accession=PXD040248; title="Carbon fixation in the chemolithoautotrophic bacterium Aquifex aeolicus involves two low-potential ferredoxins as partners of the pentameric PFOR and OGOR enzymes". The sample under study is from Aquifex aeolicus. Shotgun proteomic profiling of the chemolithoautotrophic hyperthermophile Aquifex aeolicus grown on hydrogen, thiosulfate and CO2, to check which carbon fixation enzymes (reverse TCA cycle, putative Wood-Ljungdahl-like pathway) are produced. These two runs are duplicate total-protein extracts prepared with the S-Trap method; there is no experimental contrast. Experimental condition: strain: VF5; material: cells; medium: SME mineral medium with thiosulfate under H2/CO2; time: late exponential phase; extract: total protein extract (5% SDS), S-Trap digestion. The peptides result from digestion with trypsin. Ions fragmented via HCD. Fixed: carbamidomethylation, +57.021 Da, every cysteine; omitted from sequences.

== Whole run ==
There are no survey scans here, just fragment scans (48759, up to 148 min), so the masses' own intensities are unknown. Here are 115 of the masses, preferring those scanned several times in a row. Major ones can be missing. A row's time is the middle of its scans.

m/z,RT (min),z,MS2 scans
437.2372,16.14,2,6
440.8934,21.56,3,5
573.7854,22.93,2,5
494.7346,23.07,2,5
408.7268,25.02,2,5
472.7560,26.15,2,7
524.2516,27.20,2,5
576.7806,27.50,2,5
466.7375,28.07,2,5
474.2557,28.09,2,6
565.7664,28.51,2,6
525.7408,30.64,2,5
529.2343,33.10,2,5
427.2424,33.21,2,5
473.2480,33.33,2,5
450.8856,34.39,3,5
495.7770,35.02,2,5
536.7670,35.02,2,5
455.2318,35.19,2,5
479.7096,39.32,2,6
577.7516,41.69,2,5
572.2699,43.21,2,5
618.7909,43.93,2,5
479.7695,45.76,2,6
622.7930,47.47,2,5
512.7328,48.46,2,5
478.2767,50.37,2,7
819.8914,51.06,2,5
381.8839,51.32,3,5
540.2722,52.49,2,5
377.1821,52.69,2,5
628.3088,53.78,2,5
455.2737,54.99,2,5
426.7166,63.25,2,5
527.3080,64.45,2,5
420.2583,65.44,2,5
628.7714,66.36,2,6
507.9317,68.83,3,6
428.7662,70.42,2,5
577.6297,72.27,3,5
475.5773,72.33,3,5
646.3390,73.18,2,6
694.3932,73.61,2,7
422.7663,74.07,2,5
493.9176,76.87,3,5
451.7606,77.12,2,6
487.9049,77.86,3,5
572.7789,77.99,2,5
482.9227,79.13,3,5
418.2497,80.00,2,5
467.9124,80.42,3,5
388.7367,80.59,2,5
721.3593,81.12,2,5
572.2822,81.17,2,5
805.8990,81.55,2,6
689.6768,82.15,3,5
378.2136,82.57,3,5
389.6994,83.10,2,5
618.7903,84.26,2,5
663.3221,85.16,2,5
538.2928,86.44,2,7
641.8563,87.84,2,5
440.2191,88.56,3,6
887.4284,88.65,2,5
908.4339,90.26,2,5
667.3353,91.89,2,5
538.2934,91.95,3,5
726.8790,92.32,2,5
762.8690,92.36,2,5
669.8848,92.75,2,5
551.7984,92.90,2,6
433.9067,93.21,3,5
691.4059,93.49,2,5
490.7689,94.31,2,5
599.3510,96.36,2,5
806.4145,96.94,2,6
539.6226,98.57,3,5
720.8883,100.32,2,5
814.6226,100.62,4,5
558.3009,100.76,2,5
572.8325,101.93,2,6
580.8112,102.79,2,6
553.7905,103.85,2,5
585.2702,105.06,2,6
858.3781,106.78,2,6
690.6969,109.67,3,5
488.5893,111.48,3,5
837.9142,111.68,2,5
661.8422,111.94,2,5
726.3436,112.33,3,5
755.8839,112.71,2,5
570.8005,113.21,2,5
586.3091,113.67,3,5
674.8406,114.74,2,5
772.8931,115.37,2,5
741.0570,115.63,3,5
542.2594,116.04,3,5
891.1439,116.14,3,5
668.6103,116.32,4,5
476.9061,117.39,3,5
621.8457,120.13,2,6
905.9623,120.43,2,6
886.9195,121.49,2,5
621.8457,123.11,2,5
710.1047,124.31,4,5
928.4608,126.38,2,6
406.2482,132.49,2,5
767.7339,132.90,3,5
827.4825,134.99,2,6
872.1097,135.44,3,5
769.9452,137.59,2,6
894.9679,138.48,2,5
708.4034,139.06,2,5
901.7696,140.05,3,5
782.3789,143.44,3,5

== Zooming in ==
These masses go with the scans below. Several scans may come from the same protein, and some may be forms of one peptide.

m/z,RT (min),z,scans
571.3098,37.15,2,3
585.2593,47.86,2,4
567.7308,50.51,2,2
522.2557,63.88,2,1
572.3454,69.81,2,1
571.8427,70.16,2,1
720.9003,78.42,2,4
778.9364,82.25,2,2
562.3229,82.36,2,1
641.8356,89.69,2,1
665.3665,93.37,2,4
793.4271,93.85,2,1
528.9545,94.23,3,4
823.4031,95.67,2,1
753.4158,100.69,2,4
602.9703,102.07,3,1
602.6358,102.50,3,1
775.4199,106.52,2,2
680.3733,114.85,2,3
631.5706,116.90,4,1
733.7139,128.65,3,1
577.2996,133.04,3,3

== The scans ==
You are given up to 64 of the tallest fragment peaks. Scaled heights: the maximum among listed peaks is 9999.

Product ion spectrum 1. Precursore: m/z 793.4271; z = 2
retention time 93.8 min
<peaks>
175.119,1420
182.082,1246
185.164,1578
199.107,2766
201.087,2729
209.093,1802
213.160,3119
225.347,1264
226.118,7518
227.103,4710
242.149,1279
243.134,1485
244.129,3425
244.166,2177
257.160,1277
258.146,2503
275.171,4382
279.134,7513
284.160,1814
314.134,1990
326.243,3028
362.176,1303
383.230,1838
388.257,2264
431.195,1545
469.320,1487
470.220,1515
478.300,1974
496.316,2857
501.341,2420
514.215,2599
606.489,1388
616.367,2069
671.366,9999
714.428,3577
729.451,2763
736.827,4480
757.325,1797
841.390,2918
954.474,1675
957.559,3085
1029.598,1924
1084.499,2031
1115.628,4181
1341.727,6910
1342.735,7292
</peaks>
Putative peptide: DKPESAEVIDIIQK selected as M+1 (confident, 99%)
Source protein: Uncharacterized protein aq_1583 (aq_1583, O67523)
Annotation: 275.171 -> y2+, 388.257 -> y3+, 501.341 -> y4+, 616.367 -> y5+, 729.451 -> y6+, 957.559 -> y8+, 1115.628 -> y10+, 1341.727 -> y12+, 671.366 -> y12++, 244.129 -> b2+, 470.220 -> b4+, 757.325 -> b7+, 1084.499 -> b10+, 257.160 -> y2-H2O+, 258.146 -> y2-NH3+, 226.118 -> b2-H2O+, 227.103 -> b2-NH3+, 185.164 -> int. VI-CO, 201.087 -> int. AE, 213.160 -> int. VI, 242.149 -> int. IQ, 314.134 -> int. PES, 514.215 -> int. PESAE, 1342.735 -> y12+ isotope

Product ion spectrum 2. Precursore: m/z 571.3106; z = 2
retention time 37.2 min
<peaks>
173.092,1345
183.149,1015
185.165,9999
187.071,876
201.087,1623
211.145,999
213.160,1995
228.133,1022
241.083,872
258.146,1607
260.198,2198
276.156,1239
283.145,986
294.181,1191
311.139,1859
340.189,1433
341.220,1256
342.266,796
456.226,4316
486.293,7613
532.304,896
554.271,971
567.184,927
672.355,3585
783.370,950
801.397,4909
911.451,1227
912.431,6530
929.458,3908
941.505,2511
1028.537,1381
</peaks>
Putative peptide: IVQEGEPIEK (confident, 99%)
Source protein: Small ribosomal subunit protein bS21 (rpsU, O67028)
Annotation: 276.156 -> y2+, 486.293 -> y4+, 672.355 -> y6+, 801.397 -> y7+, 929.458 -> y8+, 1028.537 -> y9+, 213.160 -> b2+, 341.220 -> b3+, 258.146 -> y2-H2O+, 911.451 -> y8-H2O+, 912.431 -> y8-NH3+, 456.226 -> y8-H2O++, 185.165 -> a2+, 183.149 -> int. PI-CO, 187.071 -> int. EG, 211.145 -> int. PI, 228.133 -> int. VQ, 340.189 -> int. EPI

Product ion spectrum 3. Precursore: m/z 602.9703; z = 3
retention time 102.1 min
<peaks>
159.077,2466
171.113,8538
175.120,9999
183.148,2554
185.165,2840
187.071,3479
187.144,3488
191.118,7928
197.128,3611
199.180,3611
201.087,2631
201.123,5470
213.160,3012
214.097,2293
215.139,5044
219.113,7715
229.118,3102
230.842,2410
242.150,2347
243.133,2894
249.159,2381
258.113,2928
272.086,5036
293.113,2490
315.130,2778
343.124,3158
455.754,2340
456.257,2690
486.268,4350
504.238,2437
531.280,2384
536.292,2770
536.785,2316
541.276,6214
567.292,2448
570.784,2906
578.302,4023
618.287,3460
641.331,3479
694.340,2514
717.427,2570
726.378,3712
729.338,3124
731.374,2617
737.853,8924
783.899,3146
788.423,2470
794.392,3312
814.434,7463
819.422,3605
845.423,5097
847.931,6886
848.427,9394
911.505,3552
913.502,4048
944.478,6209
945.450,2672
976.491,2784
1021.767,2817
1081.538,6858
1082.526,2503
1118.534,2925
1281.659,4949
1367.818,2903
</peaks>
Putative peptide: FAISNDSSAVHVANAFR selected as M+1 (confident, 99%)
Source protein: ADP-heptose:LPS heptosyltransferase (rfaC2, O66538)
Annotation: 175.120 -> y1+, 578.302 -> y5+, 814.434 -> y7+, 913.502 -> y8+, 536.292 -> y10++, 694.340 -> y13++, 737.853 -> y14++, 794.392 -> y15++, 219.113 -> b2+, 729.338 -> y14-NH3++, 191.118 -> a2+

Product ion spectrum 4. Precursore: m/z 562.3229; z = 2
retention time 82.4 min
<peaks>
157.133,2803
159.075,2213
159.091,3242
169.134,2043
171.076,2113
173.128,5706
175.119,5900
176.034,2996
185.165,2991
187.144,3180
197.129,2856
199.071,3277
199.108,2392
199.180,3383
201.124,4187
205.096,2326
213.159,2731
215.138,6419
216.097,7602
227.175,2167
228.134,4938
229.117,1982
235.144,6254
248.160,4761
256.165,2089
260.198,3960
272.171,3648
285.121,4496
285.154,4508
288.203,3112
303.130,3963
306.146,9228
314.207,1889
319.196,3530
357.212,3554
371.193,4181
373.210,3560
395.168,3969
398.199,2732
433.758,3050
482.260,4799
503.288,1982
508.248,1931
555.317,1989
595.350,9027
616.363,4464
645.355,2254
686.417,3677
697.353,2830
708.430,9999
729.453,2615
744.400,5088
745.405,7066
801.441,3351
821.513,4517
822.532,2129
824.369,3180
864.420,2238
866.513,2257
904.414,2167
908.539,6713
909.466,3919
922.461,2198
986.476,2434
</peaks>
Putative peptide: TNSLILYATK (confident, 99%)
Source protein: General secretion pathway protein D (gspD, O67320)
Annotation: 248.160 -> y2+, 319.196 -> y3+, 482.260 -> y4+, 595.350 -> y5+, 708.430 -> y6+, 821.513 -> y7+, 908.539 -> y8+, 216.097 -> b2+, 303.130 -> b3+, 503.288 -> y9-NH3++, 199.071 -> b2-NH3+, 285.121 -> b3-H2O+, 398.199 -> b4-H2O+, 314.207 -> int. SLI

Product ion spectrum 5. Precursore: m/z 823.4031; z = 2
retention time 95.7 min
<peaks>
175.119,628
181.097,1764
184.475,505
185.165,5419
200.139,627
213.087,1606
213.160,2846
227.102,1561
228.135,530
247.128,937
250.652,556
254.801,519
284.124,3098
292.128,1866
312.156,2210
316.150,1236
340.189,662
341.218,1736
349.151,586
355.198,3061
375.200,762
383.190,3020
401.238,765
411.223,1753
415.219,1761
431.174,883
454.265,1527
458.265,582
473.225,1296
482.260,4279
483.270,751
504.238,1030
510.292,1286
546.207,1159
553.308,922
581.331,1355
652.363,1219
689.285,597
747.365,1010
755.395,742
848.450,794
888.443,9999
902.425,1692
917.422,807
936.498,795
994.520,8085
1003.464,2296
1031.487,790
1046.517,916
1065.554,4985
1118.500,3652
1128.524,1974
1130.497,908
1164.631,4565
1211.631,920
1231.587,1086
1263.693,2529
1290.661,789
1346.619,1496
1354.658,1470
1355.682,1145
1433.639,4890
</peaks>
Putative peptide: VISDLDDPSSLEAER (confident, 99%)
Source protein: General secretion pathway protein D (gspD, O67320)
Annotation: 175.119 -> y1+, 375.200 -> y3+, 504.238 -> y4+, 888.443 -> y8+, 1003.464 -> y9+, 1118.500 -> y10+, 1231.587 -> y11+, 1346.619 -> y12+, 1433.639 -> y13+, 213.160 -> b2+, 415.219 -> b4+, 510.292 -> b5-H2O+, 185.165 -> a2+, 316.150 -> int. ISD
Probable co-eluting peptide: APDVVVAPAASGSLYTK/2 at m/z 823.44, with 284.124 -> b3+, 383.190 -> b4+, 411.223 -> y3+, 482.260 -> b5+, 581.331 -> b6+, 652.363 -> b7+, 755.395 -> y7+, 994.520 -> y10+, 1065.554 -> y11+, 1164.631 -> y12+, 1263.693 -> y13+

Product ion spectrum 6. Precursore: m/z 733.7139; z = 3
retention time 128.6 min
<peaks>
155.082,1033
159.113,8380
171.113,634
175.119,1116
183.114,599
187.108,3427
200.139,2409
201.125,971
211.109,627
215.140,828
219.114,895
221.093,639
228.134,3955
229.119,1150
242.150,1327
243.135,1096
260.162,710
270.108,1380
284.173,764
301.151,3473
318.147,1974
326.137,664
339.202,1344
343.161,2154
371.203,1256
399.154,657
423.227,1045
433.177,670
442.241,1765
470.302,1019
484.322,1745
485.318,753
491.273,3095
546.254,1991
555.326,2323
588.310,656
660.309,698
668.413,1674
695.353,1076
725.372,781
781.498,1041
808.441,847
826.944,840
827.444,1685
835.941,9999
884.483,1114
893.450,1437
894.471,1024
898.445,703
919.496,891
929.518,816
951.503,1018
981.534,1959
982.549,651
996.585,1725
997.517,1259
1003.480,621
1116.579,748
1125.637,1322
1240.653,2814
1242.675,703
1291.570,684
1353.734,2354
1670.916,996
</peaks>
Putative peptide: SVNLDPGYLDESQLILASHK (confident, 99%)
Source protein: DUF4416 domain-containing protein (aq_408, O66725)
Annotation: 284.173 -> y2+, 371.203 -> y3+, 442.241 -> y4+, 555.326 -> y5+, 668.413 -> y6+, 781.498 -> y7+, 996.585 -> y9+, 1125.637 -> y10+, 1240.653 -> y11+, 1353.734 -> y12+, 835.941 -> y15++, 893.450 -> y16++, 187.108 -> b2+, 301.151 -> b3+, 826.944 -> y15-H2O++, 159.113 -> a2+, 155.082 -> int. PG, 200.139 -> int. NL-CO, 201.125 -> int. LD-CO, 221.093 -> int. GY, 228.134 -> int. NL, 229.119 -> int. LD, 242.150 -> int. QL, 270.108 -> int. DPG, 318.147 -> int. PGY, 343.161 -> int. NLD, 546.254 -> int. PGYLD

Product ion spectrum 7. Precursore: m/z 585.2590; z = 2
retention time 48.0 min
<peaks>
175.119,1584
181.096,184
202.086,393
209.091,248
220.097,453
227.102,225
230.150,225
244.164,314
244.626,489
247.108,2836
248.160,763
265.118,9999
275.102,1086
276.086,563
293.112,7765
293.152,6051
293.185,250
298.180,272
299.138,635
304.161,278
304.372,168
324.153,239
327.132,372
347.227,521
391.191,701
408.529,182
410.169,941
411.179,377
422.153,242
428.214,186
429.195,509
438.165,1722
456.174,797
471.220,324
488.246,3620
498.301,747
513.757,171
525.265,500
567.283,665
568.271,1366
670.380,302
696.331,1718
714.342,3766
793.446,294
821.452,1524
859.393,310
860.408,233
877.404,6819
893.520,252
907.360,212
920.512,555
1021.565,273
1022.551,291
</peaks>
Putative peptide: EYYEPPSER (confident, 99%)
Source protein: Small ribosomal subunit protein bS21 (rpsU, O67028)
Annotation: 175.119 -> y1+, 304.161 -> y2+, 391.191 -> y3+, 488.246 -> y4+, 244.626 -> y4++, 293.152 -> y5++, 714.342 -> y6+, 877.404 -> y7+, 293.112 -> b2+, 456.174 -> b3+, 471.220 -> y4-NH3+, 567.283 -> y5-H2O+, 568.271 -> y5-NH3+, 696.331 -> y6-H2O+, 859.393 -> y7-H2O+, 275.102 -> b2-H2O+, 438.165 -> b3-H2O+, 265.118 -> a2+, 209.091 -> int. EP-H2O, 227.102 -> int. EP, 299.138 -> int. YY-CO, 324.153 -> int. EPP, 327.132 -> int. YY

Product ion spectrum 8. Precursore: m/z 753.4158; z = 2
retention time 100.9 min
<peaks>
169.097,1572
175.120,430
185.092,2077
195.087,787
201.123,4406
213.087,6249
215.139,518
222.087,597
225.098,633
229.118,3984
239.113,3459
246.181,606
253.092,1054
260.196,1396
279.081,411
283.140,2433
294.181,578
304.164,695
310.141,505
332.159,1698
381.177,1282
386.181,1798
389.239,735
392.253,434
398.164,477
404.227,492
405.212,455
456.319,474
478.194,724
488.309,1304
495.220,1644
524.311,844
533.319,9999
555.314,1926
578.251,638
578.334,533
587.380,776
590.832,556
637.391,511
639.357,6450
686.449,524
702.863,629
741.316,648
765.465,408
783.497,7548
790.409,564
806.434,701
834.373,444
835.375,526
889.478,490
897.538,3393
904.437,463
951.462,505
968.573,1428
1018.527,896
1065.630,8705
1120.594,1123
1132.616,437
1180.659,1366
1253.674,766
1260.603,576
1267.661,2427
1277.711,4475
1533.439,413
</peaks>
Putative peptide: VEPDPANPVVVELK (confident, 99%)
Source protein: Uncharacterized protein aq_1583 (aq_1583, O67523)
Annotation: 260.196 -> y2+, 389.239 -> y3+, 488.309 -> y4+, 587.380 -> y5+, 686.449 -> y6+, 783.497 -> y7+, 392.253 -> y7++, 897.538 -> y8+, 968.573 -> y9+, 1065.630 -> y10+, 533.319 -> y10++, 1180.659 -> y11+, 590.832 -> y11++, 1277.711 -> y12+, 639.357 -> y12++, 229.118 -> b2+, 1018.527 -> b10+, 524.311 -> y10-H2O++, 201.123 -> a2+, 169.097 -> int. PA, 185.092 -> int. PD-CO, 213.087 -> int. PD, 283.140 -> int. PAN, 310.141 -> int. PDP, 381.177 -> int. PDPA, 398.164 -> int. DPAN, 495.220 -> int. PDPAN, 637.391 -> int. PVVVEL

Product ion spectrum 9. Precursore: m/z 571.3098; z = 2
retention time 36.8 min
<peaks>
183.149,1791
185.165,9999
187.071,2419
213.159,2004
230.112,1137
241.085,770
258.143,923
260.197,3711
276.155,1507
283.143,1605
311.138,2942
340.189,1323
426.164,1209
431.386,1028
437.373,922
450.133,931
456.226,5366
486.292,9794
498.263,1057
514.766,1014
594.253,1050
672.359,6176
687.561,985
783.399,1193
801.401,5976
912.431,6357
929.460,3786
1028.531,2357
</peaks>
The same precursor as scan 2 and at about the same time. Shared peaks include scan 2's b2+, y2+, y4+, y6+, y7+, y8+ and y9+.
Putative peptide: IVQEGEPIEK (confident, 99%)
Source protein: Small ribosomal subunit protein bS21 (rpsU, O67028)
Annotation: 276.155 -> y2+, 486.292 -> y4+, 672.359 -> y6+, 801.401 -> y7+, 929.460 -> y8+, 1028.531 -> y9+, 514.766 -> y9++, 213.159 -> b2+, 258.143 -> y2-H2O+, 783.399 -> y7-H2O+, 912.431 -> y8-NH3+, 456.226 -> y8-H2O++, 185.165 -> a2+, 187.071 -> int. EG, 340.189 -> int. EPI

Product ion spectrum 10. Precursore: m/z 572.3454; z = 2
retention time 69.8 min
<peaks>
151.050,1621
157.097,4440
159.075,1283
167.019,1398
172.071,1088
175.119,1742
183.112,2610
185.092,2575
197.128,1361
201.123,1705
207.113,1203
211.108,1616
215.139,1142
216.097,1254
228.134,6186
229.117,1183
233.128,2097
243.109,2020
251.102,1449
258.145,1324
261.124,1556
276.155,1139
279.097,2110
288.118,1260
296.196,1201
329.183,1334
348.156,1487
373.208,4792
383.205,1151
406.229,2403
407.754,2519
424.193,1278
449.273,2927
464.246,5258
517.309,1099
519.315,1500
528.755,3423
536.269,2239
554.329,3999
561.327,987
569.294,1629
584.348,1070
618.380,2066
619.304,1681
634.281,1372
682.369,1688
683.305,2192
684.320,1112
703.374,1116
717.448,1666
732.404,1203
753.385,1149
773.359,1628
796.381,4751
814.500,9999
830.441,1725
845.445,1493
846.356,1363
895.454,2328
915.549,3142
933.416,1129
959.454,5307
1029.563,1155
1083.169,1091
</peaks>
Putative peptide: LNTPVVITGTK selected as M+1 (confident, 99%)
Source protein: ADP-heptose:LPS heptosyltransferase (rfaC2, O66538)
Annotation: 406.229 -> y4+, 519.315 -> y5+, 618.380 -> y6+, 717.448 -> y7+, 814.500 -> y8+, 407.754 -> y8++, 915.549 -> y9+, 228.134 -> b2+, 329.183 -> b3+, 449.273 -> y9-H2O++, 211.108 -> b2-NH3+, 296.196 -> int. PVV, 373.208 -> int. ITGT

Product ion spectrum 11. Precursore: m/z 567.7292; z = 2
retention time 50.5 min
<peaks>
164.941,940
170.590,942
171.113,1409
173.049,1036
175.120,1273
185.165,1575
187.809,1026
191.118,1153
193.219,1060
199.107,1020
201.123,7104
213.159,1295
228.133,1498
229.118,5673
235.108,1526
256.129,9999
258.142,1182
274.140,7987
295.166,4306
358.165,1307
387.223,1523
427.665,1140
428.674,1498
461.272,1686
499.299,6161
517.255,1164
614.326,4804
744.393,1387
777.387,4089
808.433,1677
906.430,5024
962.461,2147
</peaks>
Putative peptide: unknown

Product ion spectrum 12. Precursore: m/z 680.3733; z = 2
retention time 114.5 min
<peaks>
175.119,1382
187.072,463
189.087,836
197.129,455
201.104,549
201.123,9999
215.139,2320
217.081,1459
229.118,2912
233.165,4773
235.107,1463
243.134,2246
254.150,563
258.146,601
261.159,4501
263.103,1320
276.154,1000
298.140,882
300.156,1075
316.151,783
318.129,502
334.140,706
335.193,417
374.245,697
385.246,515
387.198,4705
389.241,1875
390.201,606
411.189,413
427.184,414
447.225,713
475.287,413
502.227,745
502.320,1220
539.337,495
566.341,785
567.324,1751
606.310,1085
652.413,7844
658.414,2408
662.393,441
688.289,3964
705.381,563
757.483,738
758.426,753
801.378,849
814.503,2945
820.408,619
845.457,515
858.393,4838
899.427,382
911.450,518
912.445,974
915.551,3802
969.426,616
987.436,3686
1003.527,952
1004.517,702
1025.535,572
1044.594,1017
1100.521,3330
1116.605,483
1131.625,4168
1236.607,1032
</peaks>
Putative peptide: DISETGVGVILEK (confident, 99%)
Source protein: Uncharacterized protein aq_1583 (aq_1583, O67523)
Annotation: 276.154 -> y2+, 389.241 -> y3+, 502.320 -> y4+, 658.414 -> y6+, 757.483 -> y7+, 814.503 -> y8+, 915.551 -> y9+, 1044.594 -> y10+, 1131.625 -> y11+, 229.118 -> b2+, 316.151 -> b3+, 258.146 -> y2-H2O+, 298.140 -> b3-H2O+, 427.184 -> b4-H2O+, 201.123 -> a2+, 318.129 -> int. SET
Probable co-eluting peptide: LFLEGIGEDPDR/2 at m/z 680.84, with 175.119 -> y1+, 261.159 -> b2+, 374.245 -> b3+, 387.198 -> y3+, 502.227 -> y4+, 688.289 -> y6+, 801.378 -> y7+, 858.393 -> y8+, 987.436 -> y9+, 1100.521 -> y10+

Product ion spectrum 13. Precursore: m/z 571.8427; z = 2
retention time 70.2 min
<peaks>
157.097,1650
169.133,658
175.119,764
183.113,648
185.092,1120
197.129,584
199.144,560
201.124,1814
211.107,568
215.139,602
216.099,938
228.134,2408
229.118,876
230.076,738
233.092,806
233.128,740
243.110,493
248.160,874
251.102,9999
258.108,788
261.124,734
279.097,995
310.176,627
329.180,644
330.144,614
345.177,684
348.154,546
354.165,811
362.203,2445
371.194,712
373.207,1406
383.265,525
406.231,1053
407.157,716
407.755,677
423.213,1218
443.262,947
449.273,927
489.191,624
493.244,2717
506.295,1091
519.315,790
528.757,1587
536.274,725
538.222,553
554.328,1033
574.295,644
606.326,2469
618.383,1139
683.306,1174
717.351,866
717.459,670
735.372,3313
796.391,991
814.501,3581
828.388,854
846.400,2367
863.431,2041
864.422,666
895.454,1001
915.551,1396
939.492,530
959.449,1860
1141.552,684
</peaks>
Putative peptide: LNTPVVITGTK (confident, 99%)
Source protein: ADP-heptose:LPS heptosyltransferase (rfaC2, O66538)
Annotation: 248.160 -> y2+, 406.231 -> y4+, 519.315 -> y5+, 618.383 -> y6+, 717.459 -> y7+, 814.501 -> y8+, 407.755 -> y8++, 915.551 -> y9+, 228.134 -> b2+, 329.180 -> b3+, 449.273 -> y9-H2O++, 506.295 -> y10-H2O++, 211.107 -> b2-NH3+
Probable co-eluting peptide: DYQELMNTK/2 at m/z 571.26, with 279.097 -> b2+, 362.203 -> y3+, 407.157 -> b3+, 493.244 -> y4+, 606.326 -> y5+, 735.372 -> y6+, 863.431 -> y7+

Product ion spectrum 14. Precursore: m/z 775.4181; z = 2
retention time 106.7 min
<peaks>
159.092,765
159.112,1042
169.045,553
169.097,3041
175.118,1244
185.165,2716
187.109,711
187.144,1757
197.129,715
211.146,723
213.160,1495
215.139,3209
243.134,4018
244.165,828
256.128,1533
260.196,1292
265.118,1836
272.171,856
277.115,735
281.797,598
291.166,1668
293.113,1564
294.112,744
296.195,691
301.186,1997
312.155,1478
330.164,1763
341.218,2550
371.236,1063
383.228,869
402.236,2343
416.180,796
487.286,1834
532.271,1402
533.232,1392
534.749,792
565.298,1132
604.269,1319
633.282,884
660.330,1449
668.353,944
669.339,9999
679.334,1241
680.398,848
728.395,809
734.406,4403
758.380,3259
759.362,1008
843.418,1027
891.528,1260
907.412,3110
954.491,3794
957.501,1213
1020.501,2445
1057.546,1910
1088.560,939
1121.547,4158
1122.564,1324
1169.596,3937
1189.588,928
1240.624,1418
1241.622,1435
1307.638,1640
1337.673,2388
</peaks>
Putative peptide: IVPASQGYPFTEIK (fairly confident, 90%)
Source protein: General secretion pathway protein D (gspD, O67320)
Annotation: 260.196 -> y2+, 734.406 -> y6+, 954.491 -> y8+, 1240.624 -> y11+, 1337.673 -> y12+, 669.339 -> y12++, 213.160 -> b2+, 660.330 -> y12-H2O++, 185.165 -> a2+, 256.128 -> int. PAS, 604.269 -> int. PASQGY, 1241.622 -> y11+ isotope
Probable co-eluting peptide: LESVTLDM(+15.99)LGQAEK/2 at m/z 775.39, with 243.134 -> b2+, 330.164 -> b3+, 532.271 -> y5+, 907.412 -> y8+, 1020.501 -> y9+, 1121.547 -> y10+

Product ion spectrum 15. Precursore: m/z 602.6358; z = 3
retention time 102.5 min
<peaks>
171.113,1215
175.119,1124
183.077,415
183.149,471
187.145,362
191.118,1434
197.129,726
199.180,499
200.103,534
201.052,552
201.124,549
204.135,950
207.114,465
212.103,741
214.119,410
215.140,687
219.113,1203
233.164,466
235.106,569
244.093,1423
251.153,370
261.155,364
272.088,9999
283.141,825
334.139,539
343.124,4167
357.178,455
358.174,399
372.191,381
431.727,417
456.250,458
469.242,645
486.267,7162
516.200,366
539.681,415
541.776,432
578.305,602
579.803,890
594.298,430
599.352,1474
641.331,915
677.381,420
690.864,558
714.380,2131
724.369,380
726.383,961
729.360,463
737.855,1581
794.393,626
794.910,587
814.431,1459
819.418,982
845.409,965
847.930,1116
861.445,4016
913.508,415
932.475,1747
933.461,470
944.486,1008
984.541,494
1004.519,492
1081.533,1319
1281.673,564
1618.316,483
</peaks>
Putative peptide: FAISNDSSAVHVANAFR (fairly confident, 90%)
Source protein: ADP-heptose:LPS heptosyltransferase (rfaC2, O66538)
Annotation: 175.119 -> y1+, 578.305 -> y5+, 677.381 -> y6+, 814.431 -> y7+, 913.508 -> y8+, 984.541 -> y9+, 579.803 -> y11++, 737.855 -> y14++, 794.393 -> y15++, 219.113 -> b2+, 191.118 -> a2+
Probable co-eluting peptide: LGADAVSIHVNIGAEGER/3 at m/z 603.31, with 171.113 -> b2+, 357.178 -> b4+, 845.409 -> y8+, 944.486 -> y9+, 1081.533 -> y10+

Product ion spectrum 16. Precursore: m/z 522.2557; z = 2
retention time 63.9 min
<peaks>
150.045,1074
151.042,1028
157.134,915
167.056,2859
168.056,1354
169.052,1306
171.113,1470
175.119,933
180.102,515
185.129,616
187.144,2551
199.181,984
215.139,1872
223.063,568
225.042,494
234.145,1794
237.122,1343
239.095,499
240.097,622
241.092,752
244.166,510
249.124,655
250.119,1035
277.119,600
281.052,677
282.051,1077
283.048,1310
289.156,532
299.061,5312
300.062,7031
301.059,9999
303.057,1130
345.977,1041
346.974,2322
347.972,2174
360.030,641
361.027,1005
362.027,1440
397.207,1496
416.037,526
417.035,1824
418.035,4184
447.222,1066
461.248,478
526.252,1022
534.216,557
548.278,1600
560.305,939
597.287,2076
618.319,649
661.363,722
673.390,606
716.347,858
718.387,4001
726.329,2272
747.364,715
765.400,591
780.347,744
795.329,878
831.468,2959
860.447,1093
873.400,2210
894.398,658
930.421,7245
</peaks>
Putative peptide: IGFEAEYSK (confident, 99%)
Source protein: Uncharacterized protein aq_1583 (aq_1583, O67523)
Annotation: 234.145 -> y2+, 397.207 -> y3+, 526.252 -> y4+, 597.287 -> y5+, 726.329 -> y6+, 873.400 -> y7+, 930.421 -> y8+, 171.113 -> b2+, 447.222 -> b4+
Probable co-eluting peptide: ENHEVDAVIIGQDK/3 at m/z 522.93, with 560.305 -> y5+, 673.390 -> y6+, 795.329 -> b7+, 894.398 -> b8+

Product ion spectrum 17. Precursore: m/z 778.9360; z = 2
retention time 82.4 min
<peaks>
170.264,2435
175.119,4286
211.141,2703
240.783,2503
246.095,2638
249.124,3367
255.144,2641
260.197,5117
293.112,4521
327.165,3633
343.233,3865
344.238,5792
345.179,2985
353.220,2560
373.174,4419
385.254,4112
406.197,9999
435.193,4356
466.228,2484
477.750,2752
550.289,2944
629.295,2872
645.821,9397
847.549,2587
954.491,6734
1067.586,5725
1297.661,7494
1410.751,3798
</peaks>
Putative peptide: ARVEQEQILTELK (leaning, 75%); alternatively none of these (doubtful, 25%)
Source protein: Small ribosomal subunit protein bS21 (rpsU, O67028), if the peptide is right
Annotation: 260.197 -> y2+, 954.491 -> b8+, 477.750 -> b8++, 1067.586 -> b9+, 1297.661 -> b11+, 1410.751 -> b12+

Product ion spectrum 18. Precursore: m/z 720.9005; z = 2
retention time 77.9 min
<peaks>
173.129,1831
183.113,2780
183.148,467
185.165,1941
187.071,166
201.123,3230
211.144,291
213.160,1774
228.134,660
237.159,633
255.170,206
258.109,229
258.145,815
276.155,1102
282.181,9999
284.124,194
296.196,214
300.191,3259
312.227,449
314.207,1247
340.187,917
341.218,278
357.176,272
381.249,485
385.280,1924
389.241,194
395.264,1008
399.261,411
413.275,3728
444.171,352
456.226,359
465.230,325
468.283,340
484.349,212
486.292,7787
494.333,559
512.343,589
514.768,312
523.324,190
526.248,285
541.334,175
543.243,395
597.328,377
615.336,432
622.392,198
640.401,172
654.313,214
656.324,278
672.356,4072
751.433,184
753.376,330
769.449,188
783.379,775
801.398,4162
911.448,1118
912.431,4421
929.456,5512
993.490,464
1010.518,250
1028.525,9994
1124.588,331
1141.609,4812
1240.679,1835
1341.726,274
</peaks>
Compared with scan 2, the neutral mass is about 299.18 Da heavier. The peaks in common include scan 2's y2+, y4+, y6+, y7+, y8+ and y9+. Moved by the same mass: that scan's b2+ to 512.343 (b5+ here), b3+ to 640.401 (b6+ here).
Putative peptide: VTVIVQEGEPIEK (confident, 99%)
Source protein: Small ribosomal subunit protein bS21 (rpsU, O67028)
Annotation: 276.155 -> y2+, 389.241 -> y3+, 486.292 -> y4+, 615.336 -> y5+, 672.356 -> y6+, 801.398 -> y7+, 929.456 -> y8+, 465.230 -> y8++, 1028.525 -> y9+, 514.768 -> y9++, 1141.609 -> y10+, 1240.679 -> y11+, 1341.726 -> y12+, 201.123 -> b2+, 300.191 -> b3+, 413.275 -> b4+, 512.343 -> b5+, 640.401 -> b6+, 769.449 -> b7+, 258.145 -> y2-H2O+, 468.283 -> y4-H2O+, 597.328 -> y5-H2O+, 911.448 -> y8-H2O+, 912.431 -> y8-NH3+, 456.226 -> y8-H2O++, 1010.518 -> y9-H2O+, 1124.588 -> y10-NH3+, 183.113 -> b2-H2O+, 282.181 -> b3-H2O+, 395.264 -> b4-H2O+, 494.333 -> b5-H2O+, 622.392 -> b6-H2O+, 751.433 -> b7-H2O+, 173.129 -> a2+, 385.280 -> a4+, 484.349 -> a5+, 183.148 -> int. PI-CO, 185.165 -> int. VI-CO, 187.071 -> int. EG, 211.144 -> int. PI, 213.160 -> int. VI, 228.134 -> int. VQ, 258.109 -> int. QE, 284.124 -> int. GEP, 296.196 -> int. TVI-H2O, 312.227 -> int. VIV, 314.207 -> int. TVI, 340.187 -> int. EPI, 341.218 -> int. IVQ, 357.176 -> int. VQE, 444.171 -> int. QEGE

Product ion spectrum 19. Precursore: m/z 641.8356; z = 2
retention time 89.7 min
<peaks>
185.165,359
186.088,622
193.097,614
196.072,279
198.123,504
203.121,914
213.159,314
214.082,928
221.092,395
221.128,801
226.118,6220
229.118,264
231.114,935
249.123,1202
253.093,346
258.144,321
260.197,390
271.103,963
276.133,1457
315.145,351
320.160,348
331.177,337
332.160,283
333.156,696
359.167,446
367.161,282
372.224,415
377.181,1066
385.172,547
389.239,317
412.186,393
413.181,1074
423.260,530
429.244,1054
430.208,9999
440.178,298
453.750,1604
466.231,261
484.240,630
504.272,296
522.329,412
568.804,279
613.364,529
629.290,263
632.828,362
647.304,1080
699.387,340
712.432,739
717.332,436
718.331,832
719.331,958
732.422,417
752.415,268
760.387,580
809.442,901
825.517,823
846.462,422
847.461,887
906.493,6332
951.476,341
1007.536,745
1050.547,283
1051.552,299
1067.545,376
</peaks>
Putative peptide: GAFTPGTEVYIK (confident, 99%)
Source protein: Uncharacterized protein aq_1583 (aq_1583, O67523)
Annotation: 260.197 -> y2+, 423.260 -> y3+, 522.329 -> y4+, 752.415 -> y6+, 809.442 -> y7+, 906.493 -> y8+, 453.750 -> y8++, 1007.536 -> y9+, 504.272 -> y9++, 276.133 -> b3+, 377.181 -> b4+, 568.804 -> y10-H2O++, 632.828 -> precursor-H2O++, 320.160 -> int. AFT, 385.172 -> int. PGTE, 484.240 -> int. PGTEV, 647.304 -> int. PGTEVY
Probable co-eluting peptide: EGDGVIVALPNAK/2 at m/z 641.86, with 429.244 -> y4+, 613.364 -> y6+, 712.432 -> y7+, 825.517 -> y8+

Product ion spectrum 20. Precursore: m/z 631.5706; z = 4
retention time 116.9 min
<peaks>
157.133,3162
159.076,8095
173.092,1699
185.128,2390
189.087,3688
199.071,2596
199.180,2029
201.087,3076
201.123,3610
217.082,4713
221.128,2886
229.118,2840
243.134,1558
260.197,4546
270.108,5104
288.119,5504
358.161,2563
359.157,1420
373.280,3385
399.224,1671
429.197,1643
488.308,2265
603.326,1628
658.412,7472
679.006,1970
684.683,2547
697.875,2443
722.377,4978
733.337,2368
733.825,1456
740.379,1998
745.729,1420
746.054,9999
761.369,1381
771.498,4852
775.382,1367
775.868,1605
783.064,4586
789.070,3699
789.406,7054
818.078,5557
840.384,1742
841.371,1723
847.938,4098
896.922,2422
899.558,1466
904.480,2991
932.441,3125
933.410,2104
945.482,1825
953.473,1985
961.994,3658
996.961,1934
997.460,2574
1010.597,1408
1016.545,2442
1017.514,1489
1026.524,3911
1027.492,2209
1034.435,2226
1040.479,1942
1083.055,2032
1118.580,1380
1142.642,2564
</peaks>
Putative peptide: no reliable match

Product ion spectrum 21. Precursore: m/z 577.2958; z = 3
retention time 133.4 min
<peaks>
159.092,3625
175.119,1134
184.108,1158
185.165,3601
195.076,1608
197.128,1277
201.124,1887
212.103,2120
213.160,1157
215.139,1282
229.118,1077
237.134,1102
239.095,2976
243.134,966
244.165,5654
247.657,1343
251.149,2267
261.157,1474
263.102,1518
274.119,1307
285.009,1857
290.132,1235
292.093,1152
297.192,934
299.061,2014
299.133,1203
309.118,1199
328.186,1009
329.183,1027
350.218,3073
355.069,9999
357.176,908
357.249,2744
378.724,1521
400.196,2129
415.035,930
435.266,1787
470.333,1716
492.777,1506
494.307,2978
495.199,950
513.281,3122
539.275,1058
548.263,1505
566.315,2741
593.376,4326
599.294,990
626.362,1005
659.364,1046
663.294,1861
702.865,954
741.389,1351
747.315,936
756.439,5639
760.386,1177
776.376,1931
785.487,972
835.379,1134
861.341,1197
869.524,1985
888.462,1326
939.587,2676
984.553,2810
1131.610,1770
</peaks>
Putative peptide: NPNSWFDLYVHLPK (confident, 99%)
Source protein: Uncharacterized protein aq_1583 (aq_1583, O67523)
Annotation: 244.165 -> y2+, 357.249 -> y3+, 494.307 -> y4+, 247.657 -> y4++, 593.376 -> y5+, 297.192 -> y5++, 756.439 -> y6+, 378.724 -> y6++, 869.524 -> y7+, 435.266 -> y7++, 984.553 -> y8+, 492.777 -> y8++, 1131.610 -> y9+, 566.315 -> y9++, 702.865 -> y11++, 212.103 -> b2+, 195.076 -> b2-NH3+, 309.118 -> b3-NH3+, 184.108 -> a2+, 201.124 -> int. DL-CO, 229.118 -> int. DL, 237.134 -> int. VH, 251.149 -> int. HL, 263.102 -> int. FD, 274.119 -> int. SW, 299.133 -> int. PNS, 350.218 -> int. VHL, 400.196 -> int. YVH, 513.281 -> int. LYVH, 159.092 -> imm. W

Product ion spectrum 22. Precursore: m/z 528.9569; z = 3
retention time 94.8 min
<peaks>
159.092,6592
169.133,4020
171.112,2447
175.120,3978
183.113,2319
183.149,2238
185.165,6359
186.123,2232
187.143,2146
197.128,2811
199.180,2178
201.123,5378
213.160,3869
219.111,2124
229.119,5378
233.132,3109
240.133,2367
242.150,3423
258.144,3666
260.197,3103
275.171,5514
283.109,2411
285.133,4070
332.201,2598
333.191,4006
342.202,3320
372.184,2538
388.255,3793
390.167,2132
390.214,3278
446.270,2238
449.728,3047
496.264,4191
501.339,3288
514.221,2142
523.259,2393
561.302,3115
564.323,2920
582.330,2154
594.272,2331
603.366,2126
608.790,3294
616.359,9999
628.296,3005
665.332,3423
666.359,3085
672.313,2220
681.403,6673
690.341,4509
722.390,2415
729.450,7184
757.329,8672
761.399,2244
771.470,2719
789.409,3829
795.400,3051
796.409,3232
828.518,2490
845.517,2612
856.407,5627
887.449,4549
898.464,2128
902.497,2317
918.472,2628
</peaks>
Putative peptide: DKPESAEVIDIIQK (fairly confident, 90%)
Source protein: Uncharacterized protein aq_1583 (aq_1583, O67523)
Annotation: 275.171 -> y2+, 388.255 -> y3+, 501.339 -> y4+, 616.359 -> y5+, 729.450 -> y6+, 828.518 -> y7+, 628.296 -> b6+, 757.329 -> b7+, 856.407 -> b8+, 258.144 -> y2-NH3+, 342.202 -> int. EVI

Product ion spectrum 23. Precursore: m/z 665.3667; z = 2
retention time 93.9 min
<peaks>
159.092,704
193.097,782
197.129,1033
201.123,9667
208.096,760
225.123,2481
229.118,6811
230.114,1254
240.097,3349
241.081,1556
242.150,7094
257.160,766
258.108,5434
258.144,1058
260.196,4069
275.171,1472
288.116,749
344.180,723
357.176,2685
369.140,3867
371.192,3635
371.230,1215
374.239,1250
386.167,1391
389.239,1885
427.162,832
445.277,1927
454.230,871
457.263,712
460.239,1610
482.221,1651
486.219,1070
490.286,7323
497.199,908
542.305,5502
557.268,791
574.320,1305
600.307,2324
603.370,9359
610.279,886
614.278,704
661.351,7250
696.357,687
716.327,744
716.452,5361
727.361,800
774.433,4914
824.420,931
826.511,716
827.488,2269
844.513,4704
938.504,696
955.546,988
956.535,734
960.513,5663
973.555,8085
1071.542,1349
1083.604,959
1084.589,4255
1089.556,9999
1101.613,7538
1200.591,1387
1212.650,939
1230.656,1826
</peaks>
Putative peptide: VEQEQILTELK (confident, 99%)
Source protein: Small ribosomal subunit protein bS21 (rpsU, O67028)
Annotation: 260.196 -> y2+, 389.239 -> y3+, 490.286 -> y4+, 603.370 -> y5+, 716.452 -> y6+, 844.513 -> y7+, 973.555 -> y8+, 1101.613 -> y9+, 1230.656 -> y10+, 229.118 -> b2+, 357.176 -> b3+, 486.219 -> b4+, 614.278 -> b5+, 727.361 -> b6+, 371.230 -> y3-H2O+, 827.488 -> y7-NH3+, 955.546 -> y8-H2O+, 956.535 -> y8-NH3+, 1083.604 -> y9-H2O+, 1084.589 -> y9-NH3+, 542.305 -> y9-H2O++, 1212.650 -> y10-H2O+, 201.123 -> a2+, 230.114 -> int. EQ-CO, 240.097 -> int. EQ-H2O, 242.150 -> int. QI, 258.108 -> int. EQ, 344.180 -> int. LTE, 371.192 -> int. EQI, 386.167 -> int. QEQ, 457.263 -> int. ILTE

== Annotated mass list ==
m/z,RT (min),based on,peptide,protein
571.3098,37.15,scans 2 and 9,IVQEGEPIEK,rpsU
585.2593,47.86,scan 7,EYYEPPSER,rpsU
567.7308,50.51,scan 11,unassigned,-
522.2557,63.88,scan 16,IGFEAEYSK,aq_1583
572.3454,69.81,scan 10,LNTPVVITGTK selected as M+1,rfaC2
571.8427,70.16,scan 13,LNTPVVITGTK,rfaC2
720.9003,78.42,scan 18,VTVIVQEGEPIEK,rpsU
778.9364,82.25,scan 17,ARVEQEQILTELK (uncertain),"rpsU, if the peptide is right"
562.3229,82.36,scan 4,TNSLILYATK,gspD
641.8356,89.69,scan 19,GAFTPGTEVYIK,aq_1583
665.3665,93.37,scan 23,VEQEQILTELK,rpsU
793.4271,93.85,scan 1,DKPESAEVIDIIQK selected as M+1,aq_1583
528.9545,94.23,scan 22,DKPESAEVIDIIQK,aq_1583
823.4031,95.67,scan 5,VISDLDDPSSLEAER,gspD
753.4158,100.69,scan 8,VEPDPANPVVVELK,aq_1583
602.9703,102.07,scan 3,FAISNDSSAVHVANAFR selected as M+1,rfaC2
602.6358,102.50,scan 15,FAISNDSSAVHVANAFR,rfaC2
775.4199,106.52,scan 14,IVPASQGYPFTEIK,gspD
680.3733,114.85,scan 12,DISETGVGVILEK,aq_1583
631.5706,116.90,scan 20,unassigned,-
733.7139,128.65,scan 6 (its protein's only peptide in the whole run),SVNLDPGYLDESQLILASHK,DUF4416 domain-containing protein (O66725) (rests on one peptide)
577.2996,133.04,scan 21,NPNSWFDLYVHLPK,aq_1583

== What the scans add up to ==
- Scans 1, 8, 12, 16, 19, 21 and 22: 6 peptides of Uncharacterized protein aq_1583 (aq_1583, O67523). These scans cover residues 59-70, 108-121, 133-173 and 197-205 of its 229 residues.
- Scans 2, 7, 9, 18 and 23: 4 peptides of Small ribosomal subunit protein bS21 (rpsU, O67028). These scans cover residues 2-14, 23-33 and 36-44 of its 67 residues. Scan 17 may belong here too.
- Scans 3, 10, 13 and 15: 2 peptides of ADP-heptose:LPS heptosyltransferase (rfaC2, O66538). These scans cover residues 189-199 and 234-250 of its 317 residues.
- Scans 4, 5 and 14: 3 peptides of General secretion pathway protein D (gspD, O67320). These scans cover residues 89-102, 231-245 and 307-316 of its 625 residues.